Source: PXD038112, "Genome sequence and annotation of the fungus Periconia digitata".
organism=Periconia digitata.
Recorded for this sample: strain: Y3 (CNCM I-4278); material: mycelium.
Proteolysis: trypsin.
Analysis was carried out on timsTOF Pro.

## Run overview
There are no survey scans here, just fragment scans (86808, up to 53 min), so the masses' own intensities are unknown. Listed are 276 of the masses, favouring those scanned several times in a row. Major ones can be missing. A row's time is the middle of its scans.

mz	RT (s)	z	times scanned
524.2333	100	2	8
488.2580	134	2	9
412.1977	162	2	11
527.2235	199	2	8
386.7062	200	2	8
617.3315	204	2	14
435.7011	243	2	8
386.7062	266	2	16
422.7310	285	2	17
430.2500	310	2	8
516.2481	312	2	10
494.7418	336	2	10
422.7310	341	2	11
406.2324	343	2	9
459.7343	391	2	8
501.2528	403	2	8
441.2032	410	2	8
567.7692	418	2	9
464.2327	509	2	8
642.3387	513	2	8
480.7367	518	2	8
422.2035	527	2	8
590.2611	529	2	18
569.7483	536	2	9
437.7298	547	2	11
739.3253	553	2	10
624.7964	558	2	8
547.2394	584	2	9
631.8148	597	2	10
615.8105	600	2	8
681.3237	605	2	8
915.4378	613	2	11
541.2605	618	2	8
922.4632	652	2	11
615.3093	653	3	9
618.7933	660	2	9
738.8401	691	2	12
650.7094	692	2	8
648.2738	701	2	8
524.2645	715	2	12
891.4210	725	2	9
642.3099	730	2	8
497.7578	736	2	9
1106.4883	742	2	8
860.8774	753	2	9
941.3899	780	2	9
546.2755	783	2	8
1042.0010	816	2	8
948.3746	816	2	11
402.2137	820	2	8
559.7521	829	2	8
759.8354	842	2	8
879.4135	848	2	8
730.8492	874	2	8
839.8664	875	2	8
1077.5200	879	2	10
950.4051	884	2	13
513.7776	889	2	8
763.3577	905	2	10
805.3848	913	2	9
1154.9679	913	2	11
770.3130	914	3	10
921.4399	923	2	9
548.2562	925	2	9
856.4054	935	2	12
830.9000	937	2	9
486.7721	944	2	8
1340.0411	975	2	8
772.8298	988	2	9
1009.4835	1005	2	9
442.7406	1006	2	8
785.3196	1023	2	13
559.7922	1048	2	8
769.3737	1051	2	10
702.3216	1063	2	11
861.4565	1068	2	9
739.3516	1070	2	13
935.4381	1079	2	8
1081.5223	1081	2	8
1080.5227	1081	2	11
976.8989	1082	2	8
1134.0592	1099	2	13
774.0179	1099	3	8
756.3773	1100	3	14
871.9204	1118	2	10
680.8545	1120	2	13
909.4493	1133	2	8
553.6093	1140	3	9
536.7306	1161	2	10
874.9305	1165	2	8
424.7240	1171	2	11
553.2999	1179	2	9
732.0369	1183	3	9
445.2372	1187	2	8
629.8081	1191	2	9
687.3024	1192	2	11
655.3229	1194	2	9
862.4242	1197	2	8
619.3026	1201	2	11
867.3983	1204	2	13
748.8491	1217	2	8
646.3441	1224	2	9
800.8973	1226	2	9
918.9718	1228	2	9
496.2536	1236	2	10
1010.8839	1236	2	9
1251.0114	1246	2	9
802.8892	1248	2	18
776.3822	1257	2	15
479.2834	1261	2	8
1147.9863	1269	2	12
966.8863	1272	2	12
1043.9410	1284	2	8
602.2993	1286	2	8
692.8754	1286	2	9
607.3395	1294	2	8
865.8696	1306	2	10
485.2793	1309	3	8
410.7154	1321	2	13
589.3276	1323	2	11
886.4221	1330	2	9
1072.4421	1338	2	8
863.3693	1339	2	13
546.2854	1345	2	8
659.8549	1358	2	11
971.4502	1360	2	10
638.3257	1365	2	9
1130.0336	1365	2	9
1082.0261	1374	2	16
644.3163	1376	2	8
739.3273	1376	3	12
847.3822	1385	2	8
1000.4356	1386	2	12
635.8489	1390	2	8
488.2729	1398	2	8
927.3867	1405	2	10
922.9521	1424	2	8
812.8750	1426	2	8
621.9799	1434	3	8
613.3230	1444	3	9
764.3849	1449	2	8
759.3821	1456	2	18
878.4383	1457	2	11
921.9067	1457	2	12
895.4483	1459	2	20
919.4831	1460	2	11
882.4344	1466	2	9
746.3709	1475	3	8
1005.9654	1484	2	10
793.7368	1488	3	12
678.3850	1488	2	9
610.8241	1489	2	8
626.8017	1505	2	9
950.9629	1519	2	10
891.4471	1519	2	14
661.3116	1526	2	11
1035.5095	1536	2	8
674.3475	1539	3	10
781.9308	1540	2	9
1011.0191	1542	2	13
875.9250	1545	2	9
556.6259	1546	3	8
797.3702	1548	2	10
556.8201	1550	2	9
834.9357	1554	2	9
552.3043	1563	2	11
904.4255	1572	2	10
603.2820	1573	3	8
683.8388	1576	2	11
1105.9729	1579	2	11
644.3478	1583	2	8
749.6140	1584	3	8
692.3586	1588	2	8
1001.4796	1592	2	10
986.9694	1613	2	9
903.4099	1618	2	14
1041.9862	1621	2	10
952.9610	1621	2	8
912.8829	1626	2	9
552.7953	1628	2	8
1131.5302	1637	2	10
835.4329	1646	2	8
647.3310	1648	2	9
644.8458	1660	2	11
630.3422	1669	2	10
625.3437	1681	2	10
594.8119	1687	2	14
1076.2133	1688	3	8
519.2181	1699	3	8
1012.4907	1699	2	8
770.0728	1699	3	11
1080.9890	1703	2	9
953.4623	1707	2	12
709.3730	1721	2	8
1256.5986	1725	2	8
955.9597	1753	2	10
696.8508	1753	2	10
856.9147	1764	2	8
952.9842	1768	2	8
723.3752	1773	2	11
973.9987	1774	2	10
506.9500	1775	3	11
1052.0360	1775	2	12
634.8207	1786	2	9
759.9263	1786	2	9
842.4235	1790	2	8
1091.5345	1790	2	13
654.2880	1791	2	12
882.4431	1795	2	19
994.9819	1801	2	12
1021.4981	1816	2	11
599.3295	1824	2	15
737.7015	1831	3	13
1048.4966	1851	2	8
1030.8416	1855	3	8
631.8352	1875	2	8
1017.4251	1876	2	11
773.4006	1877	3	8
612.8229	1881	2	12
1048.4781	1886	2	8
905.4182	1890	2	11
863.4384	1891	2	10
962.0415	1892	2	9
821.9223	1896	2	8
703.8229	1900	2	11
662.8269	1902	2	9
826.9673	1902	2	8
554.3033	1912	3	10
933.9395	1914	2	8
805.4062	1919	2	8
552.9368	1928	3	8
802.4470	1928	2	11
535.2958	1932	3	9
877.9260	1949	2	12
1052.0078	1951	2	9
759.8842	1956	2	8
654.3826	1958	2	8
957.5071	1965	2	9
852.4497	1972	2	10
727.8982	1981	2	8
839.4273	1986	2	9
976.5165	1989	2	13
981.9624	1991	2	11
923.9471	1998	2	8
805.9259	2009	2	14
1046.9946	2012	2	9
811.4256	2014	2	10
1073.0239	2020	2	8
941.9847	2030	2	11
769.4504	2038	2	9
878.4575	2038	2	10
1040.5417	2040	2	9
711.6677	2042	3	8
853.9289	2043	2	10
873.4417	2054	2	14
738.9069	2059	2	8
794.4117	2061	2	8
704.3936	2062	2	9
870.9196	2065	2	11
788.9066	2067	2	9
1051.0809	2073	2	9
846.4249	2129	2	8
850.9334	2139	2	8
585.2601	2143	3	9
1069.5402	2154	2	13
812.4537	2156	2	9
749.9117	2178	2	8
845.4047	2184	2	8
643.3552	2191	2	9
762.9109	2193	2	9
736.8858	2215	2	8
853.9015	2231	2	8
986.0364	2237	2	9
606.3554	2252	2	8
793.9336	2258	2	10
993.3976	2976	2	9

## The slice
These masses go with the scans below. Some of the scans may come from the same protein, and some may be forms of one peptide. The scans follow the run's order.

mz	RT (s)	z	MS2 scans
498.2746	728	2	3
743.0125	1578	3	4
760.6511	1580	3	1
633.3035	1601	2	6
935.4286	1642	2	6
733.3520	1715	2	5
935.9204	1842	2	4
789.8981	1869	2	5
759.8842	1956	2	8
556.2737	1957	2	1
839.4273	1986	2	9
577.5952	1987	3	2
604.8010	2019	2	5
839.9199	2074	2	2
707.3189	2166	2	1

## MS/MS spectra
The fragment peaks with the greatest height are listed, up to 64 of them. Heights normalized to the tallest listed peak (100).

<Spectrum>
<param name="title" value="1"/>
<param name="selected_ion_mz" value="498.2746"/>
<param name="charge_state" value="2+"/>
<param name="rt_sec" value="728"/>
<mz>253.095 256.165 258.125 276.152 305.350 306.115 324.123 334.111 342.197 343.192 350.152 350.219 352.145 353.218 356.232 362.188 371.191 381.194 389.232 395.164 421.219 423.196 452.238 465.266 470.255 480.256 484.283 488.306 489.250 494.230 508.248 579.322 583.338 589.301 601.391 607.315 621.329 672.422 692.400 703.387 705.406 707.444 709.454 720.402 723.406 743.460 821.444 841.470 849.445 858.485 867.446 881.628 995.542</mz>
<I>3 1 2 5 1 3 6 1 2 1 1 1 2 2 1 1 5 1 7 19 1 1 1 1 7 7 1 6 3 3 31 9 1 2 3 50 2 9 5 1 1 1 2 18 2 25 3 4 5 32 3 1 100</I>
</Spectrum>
Annotation:
  995.542 prec+
  607.315 b6+
  858.485 y8+
  508.248 b5+
  743.460 y7+
  395.164 b4+
  720.402 b7+
  579.322 a6+
  672.422 y6+
  389.232 y3+
  480.256 a5+
  488.306 y4+
  324.123 b3+
  371.191 internal DAAI
  276.152 y2+
  692.400 a7+
  849.445 b8+
  841.470 y8-NH3+
  601.391 y5+
  821.444 a8+
  306.115 b3-H2O+
  253.095 b2+
  342.197 internal VLE
  589.301 b6-H2O+
  256.165 internal AAI
Possible identities: {"HDAAIVLEK": "99%"}
Protein: Glutamine synthetase (PDIGIT_LOCUS3313, A0A9W4XJ08)

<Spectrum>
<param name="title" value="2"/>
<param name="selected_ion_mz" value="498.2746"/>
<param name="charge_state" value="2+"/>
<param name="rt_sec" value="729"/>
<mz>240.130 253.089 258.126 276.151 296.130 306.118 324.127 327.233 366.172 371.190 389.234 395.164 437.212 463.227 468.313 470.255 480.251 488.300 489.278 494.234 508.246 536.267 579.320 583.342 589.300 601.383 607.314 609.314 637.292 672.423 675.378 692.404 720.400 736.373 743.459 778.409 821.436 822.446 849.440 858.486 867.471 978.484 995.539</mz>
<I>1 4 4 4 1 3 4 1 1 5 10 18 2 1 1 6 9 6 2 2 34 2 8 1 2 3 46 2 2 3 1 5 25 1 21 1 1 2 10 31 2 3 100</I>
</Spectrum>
Same precursor as scan 1 and at about the same time. The peaks in common include that scan's b8+, y2+, y3+, y4+, y5+, y6+, y7+ and y8+.
Annotation:
  995.539 prec+
  607.314 b6+
  508.246 b5+
  858.486 y8+
  720.400 b7+
  743.459 y7+
  395.164 b4+
  849.440 b8+
  389.234 y3+
  480.251 a5+
  579.320 a6+
  488.300 y4+
  371.190 internal DAAI
  692.404 a7+
  276.151 y2+
  324.127 b3+
  253.089 b2+
  672.423 y6+
  601.383 y5+
  306.118 b3-H2O+
  589.300 b6-H2O+
  296.130 a3+
Possible identities: {"HDAAIVLEK": "99%"}
Protein: Glutamine synthetase (PDIGIT_LOCUS3313, A0A9W4XJ08)

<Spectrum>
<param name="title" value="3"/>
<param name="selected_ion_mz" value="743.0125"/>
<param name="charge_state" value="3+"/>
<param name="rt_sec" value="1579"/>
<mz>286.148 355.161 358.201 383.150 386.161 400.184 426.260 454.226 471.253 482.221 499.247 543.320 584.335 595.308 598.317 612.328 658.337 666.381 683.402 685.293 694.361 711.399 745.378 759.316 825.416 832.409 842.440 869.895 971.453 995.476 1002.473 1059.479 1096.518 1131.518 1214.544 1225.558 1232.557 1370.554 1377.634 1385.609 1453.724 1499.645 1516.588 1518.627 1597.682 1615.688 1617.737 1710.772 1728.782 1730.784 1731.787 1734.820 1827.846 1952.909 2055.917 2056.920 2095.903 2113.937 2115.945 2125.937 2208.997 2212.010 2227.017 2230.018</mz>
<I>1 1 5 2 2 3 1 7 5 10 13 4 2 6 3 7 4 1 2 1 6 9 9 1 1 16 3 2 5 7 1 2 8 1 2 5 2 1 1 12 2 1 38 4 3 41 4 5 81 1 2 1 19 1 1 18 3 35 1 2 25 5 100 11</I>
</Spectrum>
Annotation:
  2227.017 prec+
  1728.782 y15+
  1615.688 y14+
  2113.937 y19+
  1827.846 y16+
  2056.920 y18+
  832.409 y8+
  499.247 b5+
  1385.609 y12+
  482.221 b5-NH3+
  745.378 y7+
  711.399 b7+
  1096.518 y10+
  612.328 b6+
  995.476 y9+
  595.308 b6-NH3+
  471.253 a5+
  1225.558 y11+
  971.453 y17++
  1710.772 y15-H2O+
  358.201 y3+
  543.320 y5+
  2095.903 y19-H2O+
  842.440 b8+
  1597.682 y14-H2O+
  400.184 b4+
  1232.557 b11+
  683.402 a7+
  383.150 b4-NH3+
  584.335 a6+
  1214.544 b11-H2O+
  825.416 b8-NH3+
  1002.473 b9+
  1131.518 b10+
Possible identities: {"LGDNVLVMC[Carbamidomethyl]ETYSSDGKPNK": "99%"}
Protein: Glutamine synthetase (PDIGIT_LOCUS3313, A0A9W4XJ08)

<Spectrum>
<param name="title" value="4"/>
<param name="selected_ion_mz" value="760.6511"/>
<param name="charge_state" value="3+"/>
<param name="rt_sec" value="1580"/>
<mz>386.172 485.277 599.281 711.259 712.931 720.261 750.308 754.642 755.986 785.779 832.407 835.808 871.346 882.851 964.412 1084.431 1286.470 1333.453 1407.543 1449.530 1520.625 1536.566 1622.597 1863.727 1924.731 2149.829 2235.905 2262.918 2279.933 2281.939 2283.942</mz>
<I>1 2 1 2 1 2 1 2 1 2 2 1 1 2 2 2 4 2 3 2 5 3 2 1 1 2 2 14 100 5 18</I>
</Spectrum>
Annotation:
  832.407 y8+
  754.642 prec-H2O+++
  1622.597 b14+
  2149.829 y19-NH3+
  750.308 y13-NH3++
Possible identities: {"LGDNVLVMC[Carbamidomethyl]ETYSSDGKPNK + an iron(III) ion in place of three protons (+52.911 Da) (site open)": "40%"}
Protein: Glutamine synthetase (PDIGIT_LOCUS3313, A0A9W4XJ08), if the peptide is right

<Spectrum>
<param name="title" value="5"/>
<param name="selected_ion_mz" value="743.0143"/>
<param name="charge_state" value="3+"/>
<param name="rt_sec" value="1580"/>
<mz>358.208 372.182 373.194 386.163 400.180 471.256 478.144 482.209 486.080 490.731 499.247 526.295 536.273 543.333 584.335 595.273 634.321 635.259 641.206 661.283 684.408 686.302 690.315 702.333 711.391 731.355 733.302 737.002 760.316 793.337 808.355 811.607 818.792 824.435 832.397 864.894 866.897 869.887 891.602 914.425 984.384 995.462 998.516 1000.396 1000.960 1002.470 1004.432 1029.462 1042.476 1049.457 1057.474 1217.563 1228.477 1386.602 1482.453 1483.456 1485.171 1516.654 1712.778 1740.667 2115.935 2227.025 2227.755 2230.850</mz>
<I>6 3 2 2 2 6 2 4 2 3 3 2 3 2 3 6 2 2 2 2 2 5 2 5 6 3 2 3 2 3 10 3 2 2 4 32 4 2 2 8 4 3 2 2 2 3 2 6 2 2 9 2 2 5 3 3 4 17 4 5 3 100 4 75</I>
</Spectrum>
Same precursor as scan 3 and at about the same time. The peaks in common include scan 3's b4+, b5+, b7+, b9+, y3+ and y9+.
Annotation:
  2227.025 prec+
  864.894 y15++
  1516.654 y13+
  808.355 y14++
  1057.474 y19++
  914.425 y16++
  471.256 a5+
  358.208 y3+
  711.391 b7+
  737.002 prec-H2O+++
  499.247 b5+
  995.462 y9+
  1002.470 b9+
  386.163 internal GDNV
  526.295 y5-NH3+
  824.435 b8-H2O+
  400.180 b4+
  373.194 y7++
Possible identities: {"LGDNVLVMC[Carbamidomethyl]ETYSSDGKPNK": "99%"}
Protein: Glutamine synthetase (PDIGIT_LOCUS3313, A0A9W4XJ08)

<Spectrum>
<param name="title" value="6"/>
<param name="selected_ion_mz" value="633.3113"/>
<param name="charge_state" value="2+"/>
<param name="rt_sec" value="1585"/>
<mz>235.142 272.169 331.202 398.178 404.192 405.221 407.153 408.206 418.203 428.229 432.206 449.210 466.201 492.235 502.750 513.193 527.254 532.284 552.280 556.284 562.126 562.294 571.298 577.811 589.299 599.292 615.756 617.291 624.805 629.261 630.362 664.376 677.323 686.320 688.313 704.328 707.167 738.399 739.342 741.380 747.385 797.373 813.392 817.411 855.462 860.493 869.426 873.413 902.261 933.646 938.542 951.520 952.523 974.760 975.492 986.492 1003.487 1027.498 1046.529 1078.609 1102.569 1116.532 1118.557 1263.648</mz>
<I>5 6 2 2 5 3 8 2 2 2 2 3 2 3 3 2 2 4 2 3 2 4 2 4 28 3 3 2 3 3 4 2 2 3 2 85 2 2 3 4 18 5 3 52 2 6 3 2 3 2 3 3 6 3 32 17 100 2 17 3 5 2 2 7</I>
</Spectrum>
Annotation:
  1003.487 y9+
  704.328 y7+
  817.411 y8+
  589.299 y6+
  1102.569 y10+
  235.142 a2+
  562.294 b4+
  532.284 y5+
  624.805 prec-NH3++
  449.210 b3+
  686.320 y7-H2O+
  677.323 b5+
  571.298 y6-H2O+
  331.202 y3+
  428.229 y4-NH3+
Possible identities: {"YVWIDGSNGVR": "99%"}
Protein: Glutamine synthetase (PDIGIT_LOCUS3313, A0A9W4XJ08)

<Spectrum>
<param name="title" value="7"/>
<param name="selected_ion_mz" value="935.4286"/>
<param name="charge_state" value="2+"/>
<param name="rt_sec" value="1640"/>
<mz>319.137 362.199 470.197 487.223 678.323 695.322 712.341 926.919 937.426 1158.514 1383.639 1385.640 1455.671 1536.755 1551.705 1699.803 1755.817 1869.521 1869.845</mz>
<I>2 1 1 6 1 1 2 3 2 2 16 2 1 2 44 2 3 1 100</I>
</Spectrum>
Annotation:
  1869.845 prec+
  1551.705 y15+
  1383.639 y13+
  487.223 b5+
  1755.817 y17+
  926.919 prec-NH3++
  1158.514 y11+
  319.137 b3+
  712.341 b7+
  678.323 y7+
  470.197 b5-NH3+
  362.199 y4+
  695.322 b7-NH3+
Possible identities: {"NGFPAPQGPYYC[Carbamidomethyl]GVGTGK": "90%"}
Protein: Glutamine synthetase (PDIGIT_LOCUS3313, A0A9W4XJ08)

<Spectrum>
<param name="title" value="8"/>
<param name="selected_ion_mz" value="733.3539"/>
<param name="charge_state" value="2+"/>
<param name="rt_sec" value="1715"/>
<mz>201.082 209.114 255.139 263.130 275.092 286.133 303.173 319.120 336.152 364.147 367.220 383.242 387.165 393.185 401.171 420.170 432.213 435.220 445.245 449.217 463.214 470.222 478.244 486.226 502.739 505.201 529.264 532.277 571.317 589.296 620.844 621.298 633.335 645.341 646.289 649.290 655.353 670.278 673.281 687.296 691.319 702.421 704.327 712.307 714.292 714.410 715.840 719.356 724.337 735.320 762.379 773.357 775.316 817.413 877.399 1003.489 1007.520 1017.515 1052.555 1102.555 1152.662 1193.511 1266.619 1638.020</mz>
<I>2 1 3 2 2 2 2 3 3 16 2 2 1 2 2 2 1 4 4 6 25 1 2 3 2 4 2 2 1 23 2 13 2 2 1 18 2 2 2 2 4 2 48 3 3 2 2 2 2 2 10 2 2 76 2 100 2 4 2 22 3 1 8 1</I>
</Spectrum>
Against scan 6, this peptide measures about 200.09 Da heavier. Recurring here: scan 6's y5+, y6+, y7+, y8+, y9+ and y10+. Shifted by that mass: that scan's b3+ to 649.290 (b5+ here), b4+ to 762.379 (b6+ here), b5+ to 877.399 (b7+ here).
Annotation:
  1003.489 y9+
  817.413 y8+
  704.327 y7+
  463.214 b4+
  589.296 y6+
  1102.555 y10+
  649.290 b5+
  364.147 b3+
  621.298 a5+
  762.379 b6+
  449.217 internal YVW
  445.245 y4+
  435.220 a4+
  336.152 a3+
  532.277 y5+
  877.399 b7+
  724.337 prec-H2O++
  201.082 b2+
  687.296 y7-NH3+
Possible identities: {"AEYVWIDGSNGVR": "99%"}
Protein: Glutamine synthetase (PDIGIT_LOCUS3313, A0A9W4XJ08)

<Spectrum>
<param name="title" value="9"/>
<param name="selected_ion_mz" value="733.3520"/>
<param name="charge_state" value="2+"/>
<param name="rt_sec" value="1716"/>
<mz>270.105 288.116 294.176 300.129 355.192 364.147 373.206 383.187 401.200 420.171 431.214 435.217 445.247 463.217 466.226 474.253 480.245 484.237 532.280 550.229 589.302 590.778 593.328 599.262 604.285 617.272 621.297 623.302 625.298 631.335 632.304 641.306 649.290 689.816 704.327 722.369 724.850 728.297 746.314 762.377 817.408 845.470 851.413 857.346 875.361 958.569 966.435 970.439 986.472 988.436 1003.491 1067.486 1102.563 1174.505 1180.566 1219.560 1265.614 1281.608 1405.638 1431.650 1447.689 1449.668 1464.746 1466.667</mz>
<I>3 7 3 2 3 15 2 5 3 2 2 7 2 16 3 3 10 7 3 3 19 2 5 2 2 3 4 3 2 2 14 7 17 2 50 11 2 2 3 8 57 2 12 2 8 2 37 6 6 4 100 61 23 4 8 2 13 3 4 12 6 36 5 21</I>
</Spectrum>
The same precursor as scan 8 and at about the same time. Shared peaks include that scan's b6+, y4+, y5+, y6+, y7+, y8+, y9+ and y10+.
Annotation:
  1003.491 y9+
  817.408 y8+
  704.327 y7+
  1102.563 y10+
  589.302 y6+
  649.290 b5+
  463.217 b4+
  364.147 b3+
  1265.614 y11+
  762.377 b6+
  986.472 y9-NH3+
  1174.505 b11-H2O+
  621.297 a5+
  532.280 y5+
  445.247 y4+
  724.850 prec-NH3++
Possible identities: {"AEYVWIDGSNGVR": "99%"}
Protein: Glutamine synthetase (PDIGIT_LOCUS3313, A0A9W4XJ08)

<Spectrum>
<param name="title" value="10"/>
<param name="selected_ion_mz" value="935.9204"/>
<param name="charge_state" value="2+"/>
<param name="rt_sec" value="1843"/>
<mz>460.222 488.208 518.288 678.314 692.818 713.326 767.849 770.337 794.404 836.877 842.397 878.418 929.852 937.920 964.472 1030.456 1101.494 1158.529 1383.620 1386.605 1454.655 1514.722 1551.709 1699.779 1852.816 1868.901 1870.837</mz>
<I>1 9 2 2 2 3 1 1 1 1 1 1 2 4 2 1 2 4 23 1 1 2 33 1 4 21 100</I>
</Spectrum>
Relative to scan 7, this peptide measures about 0.98 Da heavier. Recurring here: that scan's y7+, y13+ and y15+. Moved by the same mass: that scan's b5+ to 488.208, b7+ to 713.326.
Annotation:
  1551.709 y15+
  1383.620 y13+
  488.208 b5+
  713.326 b7+
  678.314 y7+
  518.288 y6+
  1101.494 y10+
  1454.655 y14+
  767.849 y15-NH3++
  770.337 b8+
  1030.456 b10+
Possible identities: {"N[Deamidated]GFPAPQGPYYC[Carbamidomethyl]GVGTGK": "90%"}
Protein: Glutamine synthetase (PDIGIT_LOCUS3313, A0A9W4XJ08)

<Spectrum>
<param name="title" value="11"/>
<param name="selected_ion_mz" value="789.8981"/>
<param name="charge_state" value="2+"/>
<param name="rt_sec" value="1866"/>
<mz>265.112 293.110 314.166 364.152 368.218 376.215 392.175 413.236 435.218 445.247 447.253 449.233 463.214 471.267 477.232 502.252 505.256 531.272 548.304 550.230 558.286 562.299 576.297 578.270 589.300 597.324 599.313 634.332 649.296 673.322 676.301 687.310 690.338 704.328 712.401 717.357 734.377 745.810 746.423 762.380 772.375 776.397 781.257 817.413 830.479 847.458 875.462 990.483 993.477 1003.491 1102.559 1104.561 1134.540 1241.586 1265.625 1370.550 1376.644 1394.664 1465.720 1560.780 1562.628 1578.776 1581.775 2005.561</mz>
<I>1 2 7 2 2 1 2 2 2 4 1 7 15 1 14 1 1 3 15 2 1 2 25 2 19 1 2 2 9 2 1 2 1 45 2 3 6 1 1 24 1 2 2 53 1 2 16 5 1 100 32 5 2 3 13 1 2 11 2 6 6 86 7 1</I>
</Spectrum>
Compared with scan 8, this peptide measures about 113.09 Da heavier. Shared peaks include scan 8's y4+, y6+, y7+, y8+, y9+ and y10+. Shifted by that mass: scan 8's b2+ to 314.166 (b3+ here), b3+ to 477.232 (b4+ here), b4+ to 576.297 (b5+ here), b5+ to 762.380 (b6+ here), b6+ to 875.462 (b7+ here).
Annotation:
  1003.491 y9+
  1578.776 prec+
  817.413 y8+
  704.328 y7+
  1102.559 y10+
  576.297 b5+
  762.380 b6+
  589.300 y6+
  875.462 b7+
  548.304 a5+
  463.214 internal AEYV
  477.232 b4+
  1265.625 y11+
  1394.664 y12+
  314.166 b3+
  990.483 b8+
  445.247 y4+
  687.310 y7-NH3+
  293.110 internal EY
  1376.644 y12-H2O+
  562.299 internal YVWI
  1134.540 b10+
  502.252 y9++
  558.286 b5-H2O+
Possible identities: {"IAEYVWIDGSNGVR": "99%"}
Protein: Glutamine synthetase (PDIGIT_LOCUS3313, A0A9W4XJ08)

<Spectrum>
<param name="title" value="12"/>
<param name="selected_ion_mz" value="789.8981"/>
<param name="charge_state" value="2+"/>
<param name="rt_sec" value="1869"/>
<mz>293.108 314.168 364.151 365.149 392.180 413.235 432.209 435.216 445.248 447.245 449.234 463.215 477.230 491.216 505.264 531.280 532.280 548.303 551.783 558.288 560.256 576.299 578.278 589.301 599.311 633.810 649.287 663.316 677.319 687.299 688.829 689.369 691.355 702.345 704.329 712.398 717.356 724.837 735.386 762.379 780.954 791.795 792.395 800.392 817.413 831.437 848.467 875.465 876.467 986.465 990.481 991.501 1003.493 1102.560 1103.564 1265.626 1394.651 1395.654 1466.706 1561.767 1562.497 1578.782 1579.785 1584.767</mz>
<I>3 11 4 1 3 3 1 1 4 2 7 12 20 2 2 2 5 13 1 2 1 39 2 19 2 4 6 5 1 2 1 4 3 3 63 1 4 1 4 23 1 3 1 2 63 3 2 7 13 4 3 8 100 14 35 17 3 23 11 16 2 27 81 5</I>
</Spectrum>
Same precursor as scan 11 and at about the same time. The peaks in common include that scan's y4+, y6+, y7+, y8+, y9+, y10+, y11+ and y12+.
Annotation:
  1003.493 y9+
  817.413 y8+
  704.329 y7+
  576.299 b5+
  1578.782 prec+
  762.379 b6+
  477.230 b4+
  589.301 y6+
  1265.626 y11+
  1102.560 y10+
  548.303 a5+
  463.215 internal AEYV
  314.168 b3+
  449.234 a4+
  875.465 b7+
  532.280 y5+
  986.465 y9-NH3+
  445.248 y4+
  364.151 internal AEY
  1394.651 y12+
  990.481 b8+
  392.180 internal EYV
  687.299 y7-NH3+
  800.392 y8-NH3+
  558.288 b5-H2O+
  688.829 y12-H2O++
  551.783 y10++
  724.837 y13-NH3++
Possible identities: {"IAEYVWIDGSNGVR": "99%"}
Protein: Glutamine synthetase (PDIGIT_LOCUS3313, A0A9W4XJ08)

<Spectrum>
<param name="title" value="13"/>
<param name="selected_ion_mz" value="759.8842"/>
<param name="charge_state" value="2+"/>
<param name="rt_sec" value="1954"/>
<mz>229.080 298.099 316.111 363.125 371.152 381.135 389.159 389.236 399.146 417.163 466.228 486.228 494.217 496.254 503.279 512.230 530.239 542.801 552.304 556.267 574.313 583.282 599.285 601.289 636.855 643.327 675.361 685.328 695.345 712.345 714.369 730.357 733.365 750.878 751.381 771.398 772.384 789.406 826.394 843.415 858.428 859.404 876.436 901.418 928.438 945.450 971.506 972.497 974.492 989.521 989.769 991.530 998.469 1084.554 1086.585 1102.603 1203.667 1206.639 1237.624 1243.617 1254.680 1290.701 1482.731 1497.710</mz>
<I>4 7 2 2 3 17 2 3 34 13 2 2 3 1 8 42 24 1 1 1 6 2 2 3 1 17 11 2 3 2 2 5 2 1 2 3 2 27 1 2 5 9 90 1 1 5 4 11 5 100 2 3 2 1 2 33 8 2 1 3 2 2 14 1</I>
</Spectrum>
Annotation:
  989.521 y9+
  876.436 y8+
  512.230 b5-H2O+
  399.146 b4-H2O+
  1102.603 y10+
  789.406 y7+
  530.239 b5+
  643.327 b6+
  417.163 b4+
  675.361 y6+
  972.497 y9-NH3+
  859.404 y8-NH3+
  503.279 y4+
  1203.667 y11+
  298.099 b3-H2O+
  574.313 y5+
  730.357 b7+
  945.450 b9+
  858.428 y8-H2O+
  971.506 y9-H2O+
  229.080 b2+
  1243.617 b12+
  771.398 y7-H2O+
  389.236 y3+
  1290.701 y12+
  712.345 b7-H2O+
  316.111 b3+
  772.384 y7-NH3+
  751.381 prec-H2O++ isotope
  998.469 b10-H2O+
  826.394 b8-H2O+
  542.801 y10-H2O++
  750.878 prec-H2O++
Possible identities: {"[Acetyl]-ADSTILSNTANLEK": "99%"}
Protein: Glutamine synthetase (PDIGIT_LOCUS3313, A0A9W4XJ08)

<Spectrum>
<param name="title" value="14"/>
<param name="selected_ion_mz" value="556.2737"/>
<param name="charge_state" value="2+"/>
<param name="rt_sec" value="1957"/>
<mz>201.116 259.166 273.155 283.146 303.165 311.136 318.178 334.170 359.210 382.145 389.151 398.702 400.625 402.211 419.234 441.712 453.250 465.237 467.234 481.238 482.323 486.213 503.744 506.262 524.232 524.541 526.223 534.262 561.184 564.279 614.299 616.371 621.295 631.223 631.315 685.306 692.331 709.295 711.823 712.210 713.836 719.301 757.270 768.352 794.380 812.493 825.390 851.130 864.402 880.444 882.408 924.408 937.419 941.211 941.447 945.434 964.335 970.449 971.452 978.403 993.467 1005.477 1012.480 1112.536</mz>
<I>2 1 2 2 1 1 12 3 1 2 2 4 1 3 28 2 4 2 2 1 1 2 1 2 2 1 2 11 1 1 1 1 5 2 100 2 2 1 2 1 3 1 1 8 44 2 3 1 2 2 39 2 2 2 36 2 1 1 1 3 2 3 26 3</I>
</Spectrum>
Annotation:
  631.315 y5+
  794.380 y6+
  941.447 y7+
  419.234 y3+
  1012.480 y8+
  318.178 b3+
  534.262 y4+
  402.211 y3-NH3+
  924.408 y7-NH3+
  311.136 internal FY
  614.299 y5-NH3+
  481.238 b4+
Possible identities: {"VAFYPDPFR": "99%"}
Protein: Glutamine synthetase (PDIGIT_LOCUS3313, A0A9W4XJ08)

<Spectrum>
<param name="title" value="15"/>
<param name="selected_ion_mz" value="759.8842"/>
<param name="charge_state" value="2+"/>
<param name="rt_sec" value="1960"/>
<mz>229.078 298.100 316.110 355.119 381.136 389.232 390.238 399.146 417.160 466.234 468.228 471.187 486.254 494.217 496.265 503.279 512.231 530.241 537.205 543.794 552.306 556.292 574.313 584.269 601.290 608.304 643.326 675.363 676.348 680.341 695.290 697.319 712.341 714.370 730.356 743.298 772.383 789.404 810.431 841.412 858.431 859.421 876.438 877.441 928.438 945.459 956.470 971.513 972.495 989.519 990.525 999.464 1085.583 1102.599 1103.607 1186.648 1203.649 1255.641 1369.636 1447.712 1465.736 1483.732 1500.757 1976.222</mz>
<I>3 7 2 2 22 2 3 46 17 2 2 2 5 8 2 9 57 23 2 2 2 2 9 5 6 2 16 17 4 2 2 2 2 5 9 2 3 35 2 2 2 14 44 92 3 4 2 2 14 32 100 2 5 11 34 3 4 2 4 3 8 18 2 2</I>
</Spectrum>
Same precursor as scan 13 and at about the same time. The peaks in common include that scan's y4+, y5+, y6+, y7+, y8+, y9+, y10+ and y11+.
Annotation:
  512.231 b5-H2O+
  399.146 b4-H2O+
  876.438 y8+
  789.404 y7+
  989.519 y9+
  530.241 b5+
  675.363 y6+
  417.160 b4+
  643.326 b6+
  972.495 y9-NH3+
  859.421 y8-NH3+
  1102.599 y10+
  730.356 b7+
  503.279 y4+
  574.313 y5+
  298.100 b3-H2O+
  486.254 y4-NH3+
  1085.583 y10-NH3+
  1203.649 y11+
  945.459 b9+
  772.383 y7-NH3+
  229.078 b2+
  971.513 y9-H2O+
  999.464 b10-NH3+
  712.341 b7-H2O+
  389.232 y3+
  316.110 b3+
  858.431 y8-H2O+
Possible identities: {"[Acetyl]-ADSTILSNTANLEK": "99%"}
Protein: Glutamine synthetase (PDIGIT_LOCUS3313, A0A9W4XJ08)

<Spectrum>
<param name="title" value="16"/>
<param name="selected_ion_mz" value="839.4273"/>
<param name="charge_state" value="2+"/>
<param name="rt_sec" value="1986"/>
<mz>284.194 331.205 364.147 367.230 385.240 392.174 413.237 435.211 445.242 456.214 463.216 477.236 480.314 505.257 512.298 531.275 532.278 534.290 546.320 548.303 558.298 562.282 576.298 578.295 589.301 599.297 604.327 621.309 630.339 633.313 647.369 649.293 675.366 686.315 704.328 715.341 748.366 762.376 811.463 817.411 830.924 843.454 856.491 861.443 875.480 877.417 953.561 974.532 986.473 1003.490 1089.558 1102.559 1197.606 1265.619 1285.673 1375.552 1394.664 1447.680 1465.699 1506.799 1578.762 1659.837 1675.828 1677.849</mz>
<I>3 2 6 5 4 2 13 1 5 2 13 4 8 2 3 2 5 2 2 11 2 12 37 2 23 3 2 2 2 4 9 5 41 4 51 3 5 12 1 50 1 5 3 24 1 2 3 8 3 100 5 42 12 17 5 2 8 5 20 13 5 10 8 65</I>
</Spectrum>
Against scan 11, the neutral mass is about 99.06 Da heavier. The peaks in common include scan 11's y6+, y7+, y8+, y9+, y10+, y11+ and y12+. Moved by the same mass: that scan's b4+ to 576.298 (b5+ here), b5+ to 675.366 (b6+ here), b6+ to 861.443 (b7+ here), b7+ to 974.532 (b8+ here), b8+ to 1089.558 (b9+ here).
Annotation:
  1003.490 y9+
  1677.849 prec+
  704.328 y7+
  817.411 y8+
  1102.559 y10+
  675.366 b6+
  576.298 b5+
  861.443 b7+
  589.301 y6+
  1465.699 y13+
  1265.619 y11+
  463.216 internal AEYV
  413.237 b4+
  548.303 a5+
  647.369 a6+
  974.532 b8+
  1394.664 y12+
  364.147 internal AEY
  1447.680 y13-H2O+
  1089.558 b9+
  532.278 y5+
  385.240 a4+
  633.313 y11++
  686.315 y7-H2O+
  986.473 y9-NH3+
  284.194 b3+
  331.205 y3+
  830.924 prec-NH3++
Possible identities: {"VIAEYVWIDGSNGVR": "99%"}
Protein: Glutamine synthetase (PDIGIT_LOCUS3313, A0A9W4XJ08)

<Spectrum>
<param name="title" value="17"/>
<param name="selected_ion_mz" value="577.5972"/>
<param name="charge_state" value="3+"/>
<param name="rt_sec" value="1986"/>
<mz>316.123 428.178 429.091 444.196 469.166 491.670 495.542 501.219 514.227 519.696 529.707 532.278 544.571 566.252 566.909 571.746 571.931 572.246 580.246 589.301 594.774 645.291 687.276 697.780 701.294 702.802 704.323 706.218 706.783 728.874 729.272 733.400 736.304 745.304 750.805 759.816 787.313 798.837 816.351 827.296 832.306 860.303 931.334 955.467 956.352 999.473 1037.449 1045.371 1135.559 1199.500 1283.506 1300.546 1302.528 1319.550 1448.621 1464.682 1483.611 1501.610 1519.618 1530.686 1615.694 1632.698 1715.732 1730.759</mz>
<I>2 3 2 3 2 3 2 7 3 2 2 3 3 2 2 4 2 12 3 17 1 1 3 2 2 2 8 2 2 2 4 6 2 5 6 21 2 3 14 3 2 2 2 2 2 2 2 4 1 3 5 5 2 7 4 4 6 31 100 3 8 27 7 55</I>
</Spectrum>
Annotation: no ion series assigned
Possible identities: no reliable match

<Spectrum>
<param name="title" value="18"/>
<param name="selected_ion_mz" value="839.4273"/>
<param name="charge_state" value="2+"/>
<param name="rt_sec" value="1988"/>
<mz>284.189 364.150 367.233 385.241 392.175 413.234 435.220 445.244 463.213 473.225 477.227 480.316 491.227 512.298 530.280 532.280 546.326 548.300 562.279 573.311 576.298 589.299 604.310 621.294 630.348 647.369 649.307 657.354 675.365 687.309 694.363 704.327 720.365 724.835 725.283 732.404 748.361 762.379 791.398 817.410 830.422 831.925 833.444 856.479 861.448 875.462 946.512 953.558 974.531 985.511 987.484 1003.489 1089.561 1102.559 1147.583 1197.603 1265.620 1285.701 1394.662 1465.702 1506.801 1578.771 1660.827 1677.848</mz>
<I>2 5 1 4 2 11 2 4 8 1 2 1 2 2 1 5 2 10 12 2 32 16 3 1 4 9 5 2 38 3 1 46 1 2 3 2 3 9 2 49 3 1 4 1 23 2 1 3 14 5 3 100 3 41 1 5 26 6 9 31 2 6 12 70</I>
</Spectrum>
Same precursor as scan 16 and at about the same time. The peaks in common include scan 16's y6+, y7+, y8+, y9+, y10+, y11+, y12+ and y13+.
Annotation:
  1003.489 y9+
  1677.848 prec+
  817.410 y8+
  704.327 y7+
  1102.559 y10+
  675.365 b6+
  576.298 b5+
  1465.702 y13+
  1265.620 y11+
  861.448 b7+
  589.299 y6+
  974.531 b8+
  413.234 b4+
  548.300 a5+
  1394.662 y12+
  647.369 a6+
  463.213 internal AEYV
  1578.771 y14+
  532.280 y5+
  364.150 internal AEY
  445.244 y4+
  833.444 a7+
  385.241 a4+
  687.309 y7-NH3+
  830.422 prec-H2O++
  1089.561 b9+
  724.835 y13-NH3++
  657.354 b6-H2O+
Possible identities: {"VIAEYVWIDGSNGVR": "99%"}
Protein: Glutamine synthetase (PDIGIT_LOCUS3313, A0A9W4XJ08)

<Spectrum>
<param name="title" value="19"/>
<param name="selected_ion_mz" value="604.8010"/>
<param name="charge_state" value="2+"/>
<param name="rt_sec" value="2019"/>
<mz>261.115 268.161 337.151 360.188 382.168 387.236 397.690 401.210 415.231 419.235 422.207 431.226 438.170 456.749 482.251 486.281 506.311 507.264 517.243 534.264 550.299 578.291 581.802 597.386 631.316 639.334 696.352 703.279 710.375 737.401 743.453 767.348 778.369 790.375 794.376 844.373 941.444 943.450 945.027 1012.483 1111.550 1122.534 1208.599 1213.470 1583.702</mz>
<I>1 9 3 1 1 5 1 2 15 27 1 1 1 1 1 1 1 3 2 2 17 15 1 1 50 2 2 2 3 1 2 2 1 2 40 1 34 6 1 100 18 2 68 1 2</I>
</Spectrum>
Compared with scan 14, this peptide measures about 97.05 Da heavier. Recurring here: scan 14's y3+, y4+, y5+, y6+, y7+ and y8+. Shifted by that mass: that scan's b3+ to 415.231 (b4+ here), b4+ to 578.291 (b5+ here).
Annotation:
  1012.483 y8+
  1208.599 prec+
  631.316 y5+
  794.376 y6+
  941.444 y7+
  419.235 y3+
  1111.550 y9+
  550.299 a5+
  578.291 b5+
  415.231 b4+
  268.161 b3+
  387.236 a4+
  534.264 y4+
  517.243 y4-NH3+
  790.375 b7+
  397.690 y6++
Possible identities: {"PVAFYPDPFR": "99%"}
Protein: Glutamine synthetase (PDIGIT_LOCUS3313, A0A9W4XJ08)

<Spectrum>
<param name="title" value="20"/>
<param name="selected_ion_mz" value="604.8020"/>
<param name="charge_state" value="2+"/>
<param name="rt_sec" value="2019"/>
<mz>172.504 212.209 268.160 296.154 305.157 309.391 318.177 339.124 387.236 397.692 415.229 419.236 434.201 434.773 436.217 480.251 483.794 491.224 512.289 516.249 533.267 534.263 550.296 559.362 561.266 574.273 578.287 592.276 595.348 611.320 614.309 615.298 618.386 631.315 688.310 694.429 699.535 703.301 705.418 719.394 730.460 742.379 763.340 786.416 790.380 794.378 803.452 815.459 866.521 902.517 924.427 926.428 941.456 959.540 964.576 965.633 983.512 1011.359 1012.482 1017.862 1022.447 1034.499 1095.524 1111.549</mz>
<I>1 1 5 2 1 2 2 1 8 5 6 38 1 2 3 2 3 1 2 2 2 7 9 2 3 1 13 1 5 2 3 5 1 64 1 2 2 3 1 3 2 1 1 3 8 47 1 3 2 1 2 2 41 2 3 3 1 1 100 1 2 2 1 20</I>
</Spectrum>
The same precursor as scan 19 and at about the same time. The peaks in common include that scan's b7+, y3+, y4+, y5+, y6+, y6++, y8+ and y9+.
Annotation:
  1012.482 y8+
  631.315 y5+
  794.378 y6+
  419.236 y3+
  1111.549 y9+
  578.287 b5+
  550.296 a5+
  790.380 b7+
  387.236 a4+
  534.263 y4+
  415.229 b4+
  268.160 b3+
  397.692 y6++
  1034.499 b9+
  924.427 y7-NH3+
  318.177 internal VAF
  516.249 y4-H2O+
  305.157 y2-NH3+
Possible identities: {"PVAFYPDPFR": "99%"}
Protein: Glutamine synthetase (PDIGIT_LOCUS3313, A0A9W4XJ08)

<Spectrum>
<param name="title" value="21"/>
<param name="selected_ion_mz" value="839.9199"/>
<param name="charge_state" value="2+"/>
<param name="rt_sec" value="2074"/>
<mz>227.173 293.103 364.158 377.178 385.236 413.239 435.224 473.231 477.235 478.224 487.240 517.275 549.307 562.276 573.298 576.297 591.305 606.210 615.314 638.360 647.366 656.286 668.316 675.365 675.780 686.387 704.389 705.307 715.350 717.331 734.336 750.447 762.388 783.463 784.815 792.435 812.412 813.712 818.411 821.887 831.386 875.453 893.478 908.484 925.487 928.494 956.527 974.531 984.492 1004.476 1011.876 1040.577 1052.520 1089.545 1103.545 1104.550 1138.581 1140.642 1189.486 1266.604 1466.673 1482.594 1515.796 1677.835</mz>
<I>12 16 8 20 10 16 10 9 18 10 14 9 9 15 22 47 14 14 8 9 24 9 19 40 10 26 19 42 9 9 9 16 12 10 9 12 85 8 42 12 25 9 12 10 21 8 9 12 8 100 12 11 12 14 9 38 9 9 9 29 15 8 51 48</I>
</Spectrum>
Against scan 16, the neutral mass is about 0.99 Da heavier. The peaks in common include scan 16's b4+, b5+, b6+, b8+ and b9+. Moved by the same mass: scan 16's y7+ to 705.307, y8+ to 818.411, y9+ to 1004.476, y10+ to 1103.545, y11+ to 1266.604.
Annotation:
  1004.476 y9+
  576.297 b5+
  705.307 y7+
  818.411 y8+
  675.365 b6+
  1266.604 y11+
  477.235 internal IAEY
  413.239 b4+
  1466.673 y13+
  1089.545 b9+
  974.531 b8+
  1103.545 y10+
  956.527 b8-H2O+
Possible identities: {"VIAEYVWIDGSN[Deamidated]GVR": "90%"}
Protein: Glutamine synthetase (PDIGIT_LOCUS3313, A0A9W4XJ08)

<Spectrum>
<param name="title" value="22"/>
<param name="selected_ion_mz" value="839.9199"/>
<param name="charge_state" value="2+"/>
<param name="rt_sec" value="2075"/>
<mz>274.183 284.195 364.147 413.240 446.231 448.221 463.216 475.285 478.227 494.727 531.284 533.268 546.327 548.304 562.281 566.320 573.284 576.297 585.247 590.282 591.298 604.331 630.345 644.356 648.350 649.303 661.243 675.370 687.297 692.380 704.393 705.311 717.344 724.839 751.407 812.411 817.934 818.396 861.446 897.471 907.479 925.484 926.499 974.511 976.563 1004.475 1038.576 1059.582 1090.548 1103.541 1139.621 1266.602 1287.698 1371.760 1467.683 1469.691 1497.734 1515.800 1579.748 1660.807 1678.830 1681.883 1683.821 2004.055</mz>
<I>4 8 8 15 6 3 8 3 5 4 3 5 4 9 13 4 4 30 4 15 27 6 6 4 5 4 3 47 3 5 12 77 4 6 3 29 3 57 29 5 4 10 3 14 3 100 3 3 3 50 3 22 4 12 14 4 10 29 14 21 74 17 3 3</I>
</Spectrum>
The same precursor as scan 21 and at about the same time. The peaks in common include that scan's b5+, b6+, b8+, y7+, y8+, y9+, y10+ and y11+.
Annotation:
  1004.475 y9+
  705.311 y7+
  1678.830 prec+
  818.396 y8+
  1103.541 y10+
  675.370 b6+
  576.297 b5+
  861.446 b7+
  1266.602 y11+
  590.282 y6+
  413.240 b4+
  1579.748 y14+
  974.511 b8+
  548.304 a5+
  364.147 internal AEY
  284.195 b3+
  463.216 internal AEYV
  446.231 y4+
  724.839 y13-H2O++
  533.268 y5+
  274.183 y2+
  687.297 y7-H2O+
Possible identities: {"VIAEYVWIDGSN[Deamidated]GVR": "95%"}
Protein: Glutamine synthetase (PDIGIT_LOCUS3313, A0A9W4XJ08)

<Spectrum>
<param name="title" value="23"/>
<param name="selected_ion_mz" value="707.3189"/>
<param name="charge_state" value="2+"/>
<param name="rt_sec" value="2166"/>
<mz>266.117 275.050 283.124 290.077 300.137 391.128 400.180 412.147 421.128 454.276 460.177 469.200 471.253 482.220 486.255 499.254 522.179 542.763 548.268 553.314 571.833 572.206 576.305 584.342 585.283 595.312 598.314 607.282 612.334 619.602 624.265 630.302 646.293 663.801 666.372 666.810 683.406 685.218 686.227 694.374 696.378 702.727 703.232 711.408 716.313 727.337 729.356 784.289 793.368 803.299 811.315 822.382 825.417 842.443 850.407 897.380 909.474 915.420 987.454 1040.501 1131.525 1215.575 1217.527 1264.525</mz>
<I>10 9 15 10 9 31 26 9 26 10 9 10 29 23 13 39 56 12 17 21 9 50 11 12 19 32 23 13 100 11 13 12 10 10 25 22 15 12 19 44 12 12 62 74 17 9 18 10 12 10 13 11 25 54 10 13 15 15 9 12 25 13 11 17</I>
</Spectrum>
Against scan 3, the neutral mass is about 813.39 Da lighter. Recurring here: scan 3's b4+, b5+, b6+, b7+, b8+ and b10+. Shifted by that mass: that scan's y10+ to 283.124 (y2+ here), y12+ to 572.206 (y4+ here).
Annotation:
  612.334 b6+
  711.408 b7+
  703.232 y5+
  842.443 b8+
  572.206 y4+
  694.374 b7-NH3+
  499.254 b5+
  595.312 b6-NH3+
  391.128 internal C[Carbamidomethyl]ET
  471.253 a5+
  400.180 b4+
  825.417 b8-NH3+
  1131.525 b10+
  482.220 b5-NH3+
  683.406 a7+
  283.124 y2+
  897.380 y7-H2O+
  584.342 a6+
  784.289 y6-H2O+
Possible identities: {"LGDNVLVMC[Carbamidomethyl]ETY": "99%"}
Protein: Glutamine synthetase (PDIGIT_LOCUS3313, A0A9W4XJ08)

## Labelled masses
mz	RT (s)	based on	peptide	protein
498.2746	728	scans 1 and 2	HDAAIVLEK	Glutamine synthetase (A0A9W4XJ08)
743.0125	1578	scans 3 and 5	LGDNVLVMC[Carbamidomethyl]ETYSSDGKPNK	Glutamine synthetase (A0A9W4XJ08)
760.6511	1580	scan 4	LGDNVLVMC[Carbamidomethyl]ETYSSDGKPNK with an iron(III) ion in place of three protons (+52.911 Da); the site is not settled (only a guess)	Glutamine synthetase (A0A9W4XJ08), if the peptide is right
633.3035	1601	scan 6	YVWIDGSNGVR	Glutamine synthetase (A0A9W4XJ08)
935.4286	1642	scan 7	NGFPAPQGPYYC[Carbamidomethyl]GVGTGK	Glutamine synthetase (A0A9W4XJ08)
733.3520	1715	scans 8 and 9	AEYVWIDGSNGVR	Glutamine synthetase (A0A9W4XJ08)
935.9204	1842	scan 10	N[Deamidated]GFPAPQGPYYC[Carbamidomethyl]GVGTGK	Glutamine synthetase (A0A9W4XJ08)
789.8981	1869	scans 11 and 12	IAEYVWIDGSNGVR	Glutamine synthetase (A0A9W4XJ08)
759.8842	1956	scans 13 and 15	[Acetyl]-ADSTILSNTANLEK	Glutamine synthetase (A0A9W4XJ08)
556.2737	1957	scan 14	VAFYPDPFR	Glutamine synthetase (A0A9W4XJ08)
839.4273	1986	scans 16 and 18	VIAEYVWIDGSNGVR	Glutamine synthetase (A0A9W4XJ08)
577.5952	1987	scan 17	unlabelled	-
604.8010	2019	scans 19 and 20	PVAFYPDPFR	Glutamine synthetase (A0A9W4XJ08)
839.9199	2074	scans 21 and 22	VIAEYVWIDGSN[Deamidated]GVR	Glutamine synthetase (A0A9W4XJ08)
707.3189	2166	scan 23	LGDNVLVMC[Carbamidomethyl]ETY	Glutamine synthetase (A0A9W4XJ08)

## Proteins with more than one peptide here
- Scans 1, 2, 3, 5, 6, 7, 8, 9, 10, 11, 12, 13, 14, 15, 16, 18, 19, 20, 21, 22 and 23: 11 peptides of Glutamine synthetase (PDIGIT_LOCUS3313, A0A9W4XJ08). These scans cover residues 2-15, 25-39, 79-108, 113-121 and 150-167 of its 383 residues. Scan 4 may belong here too.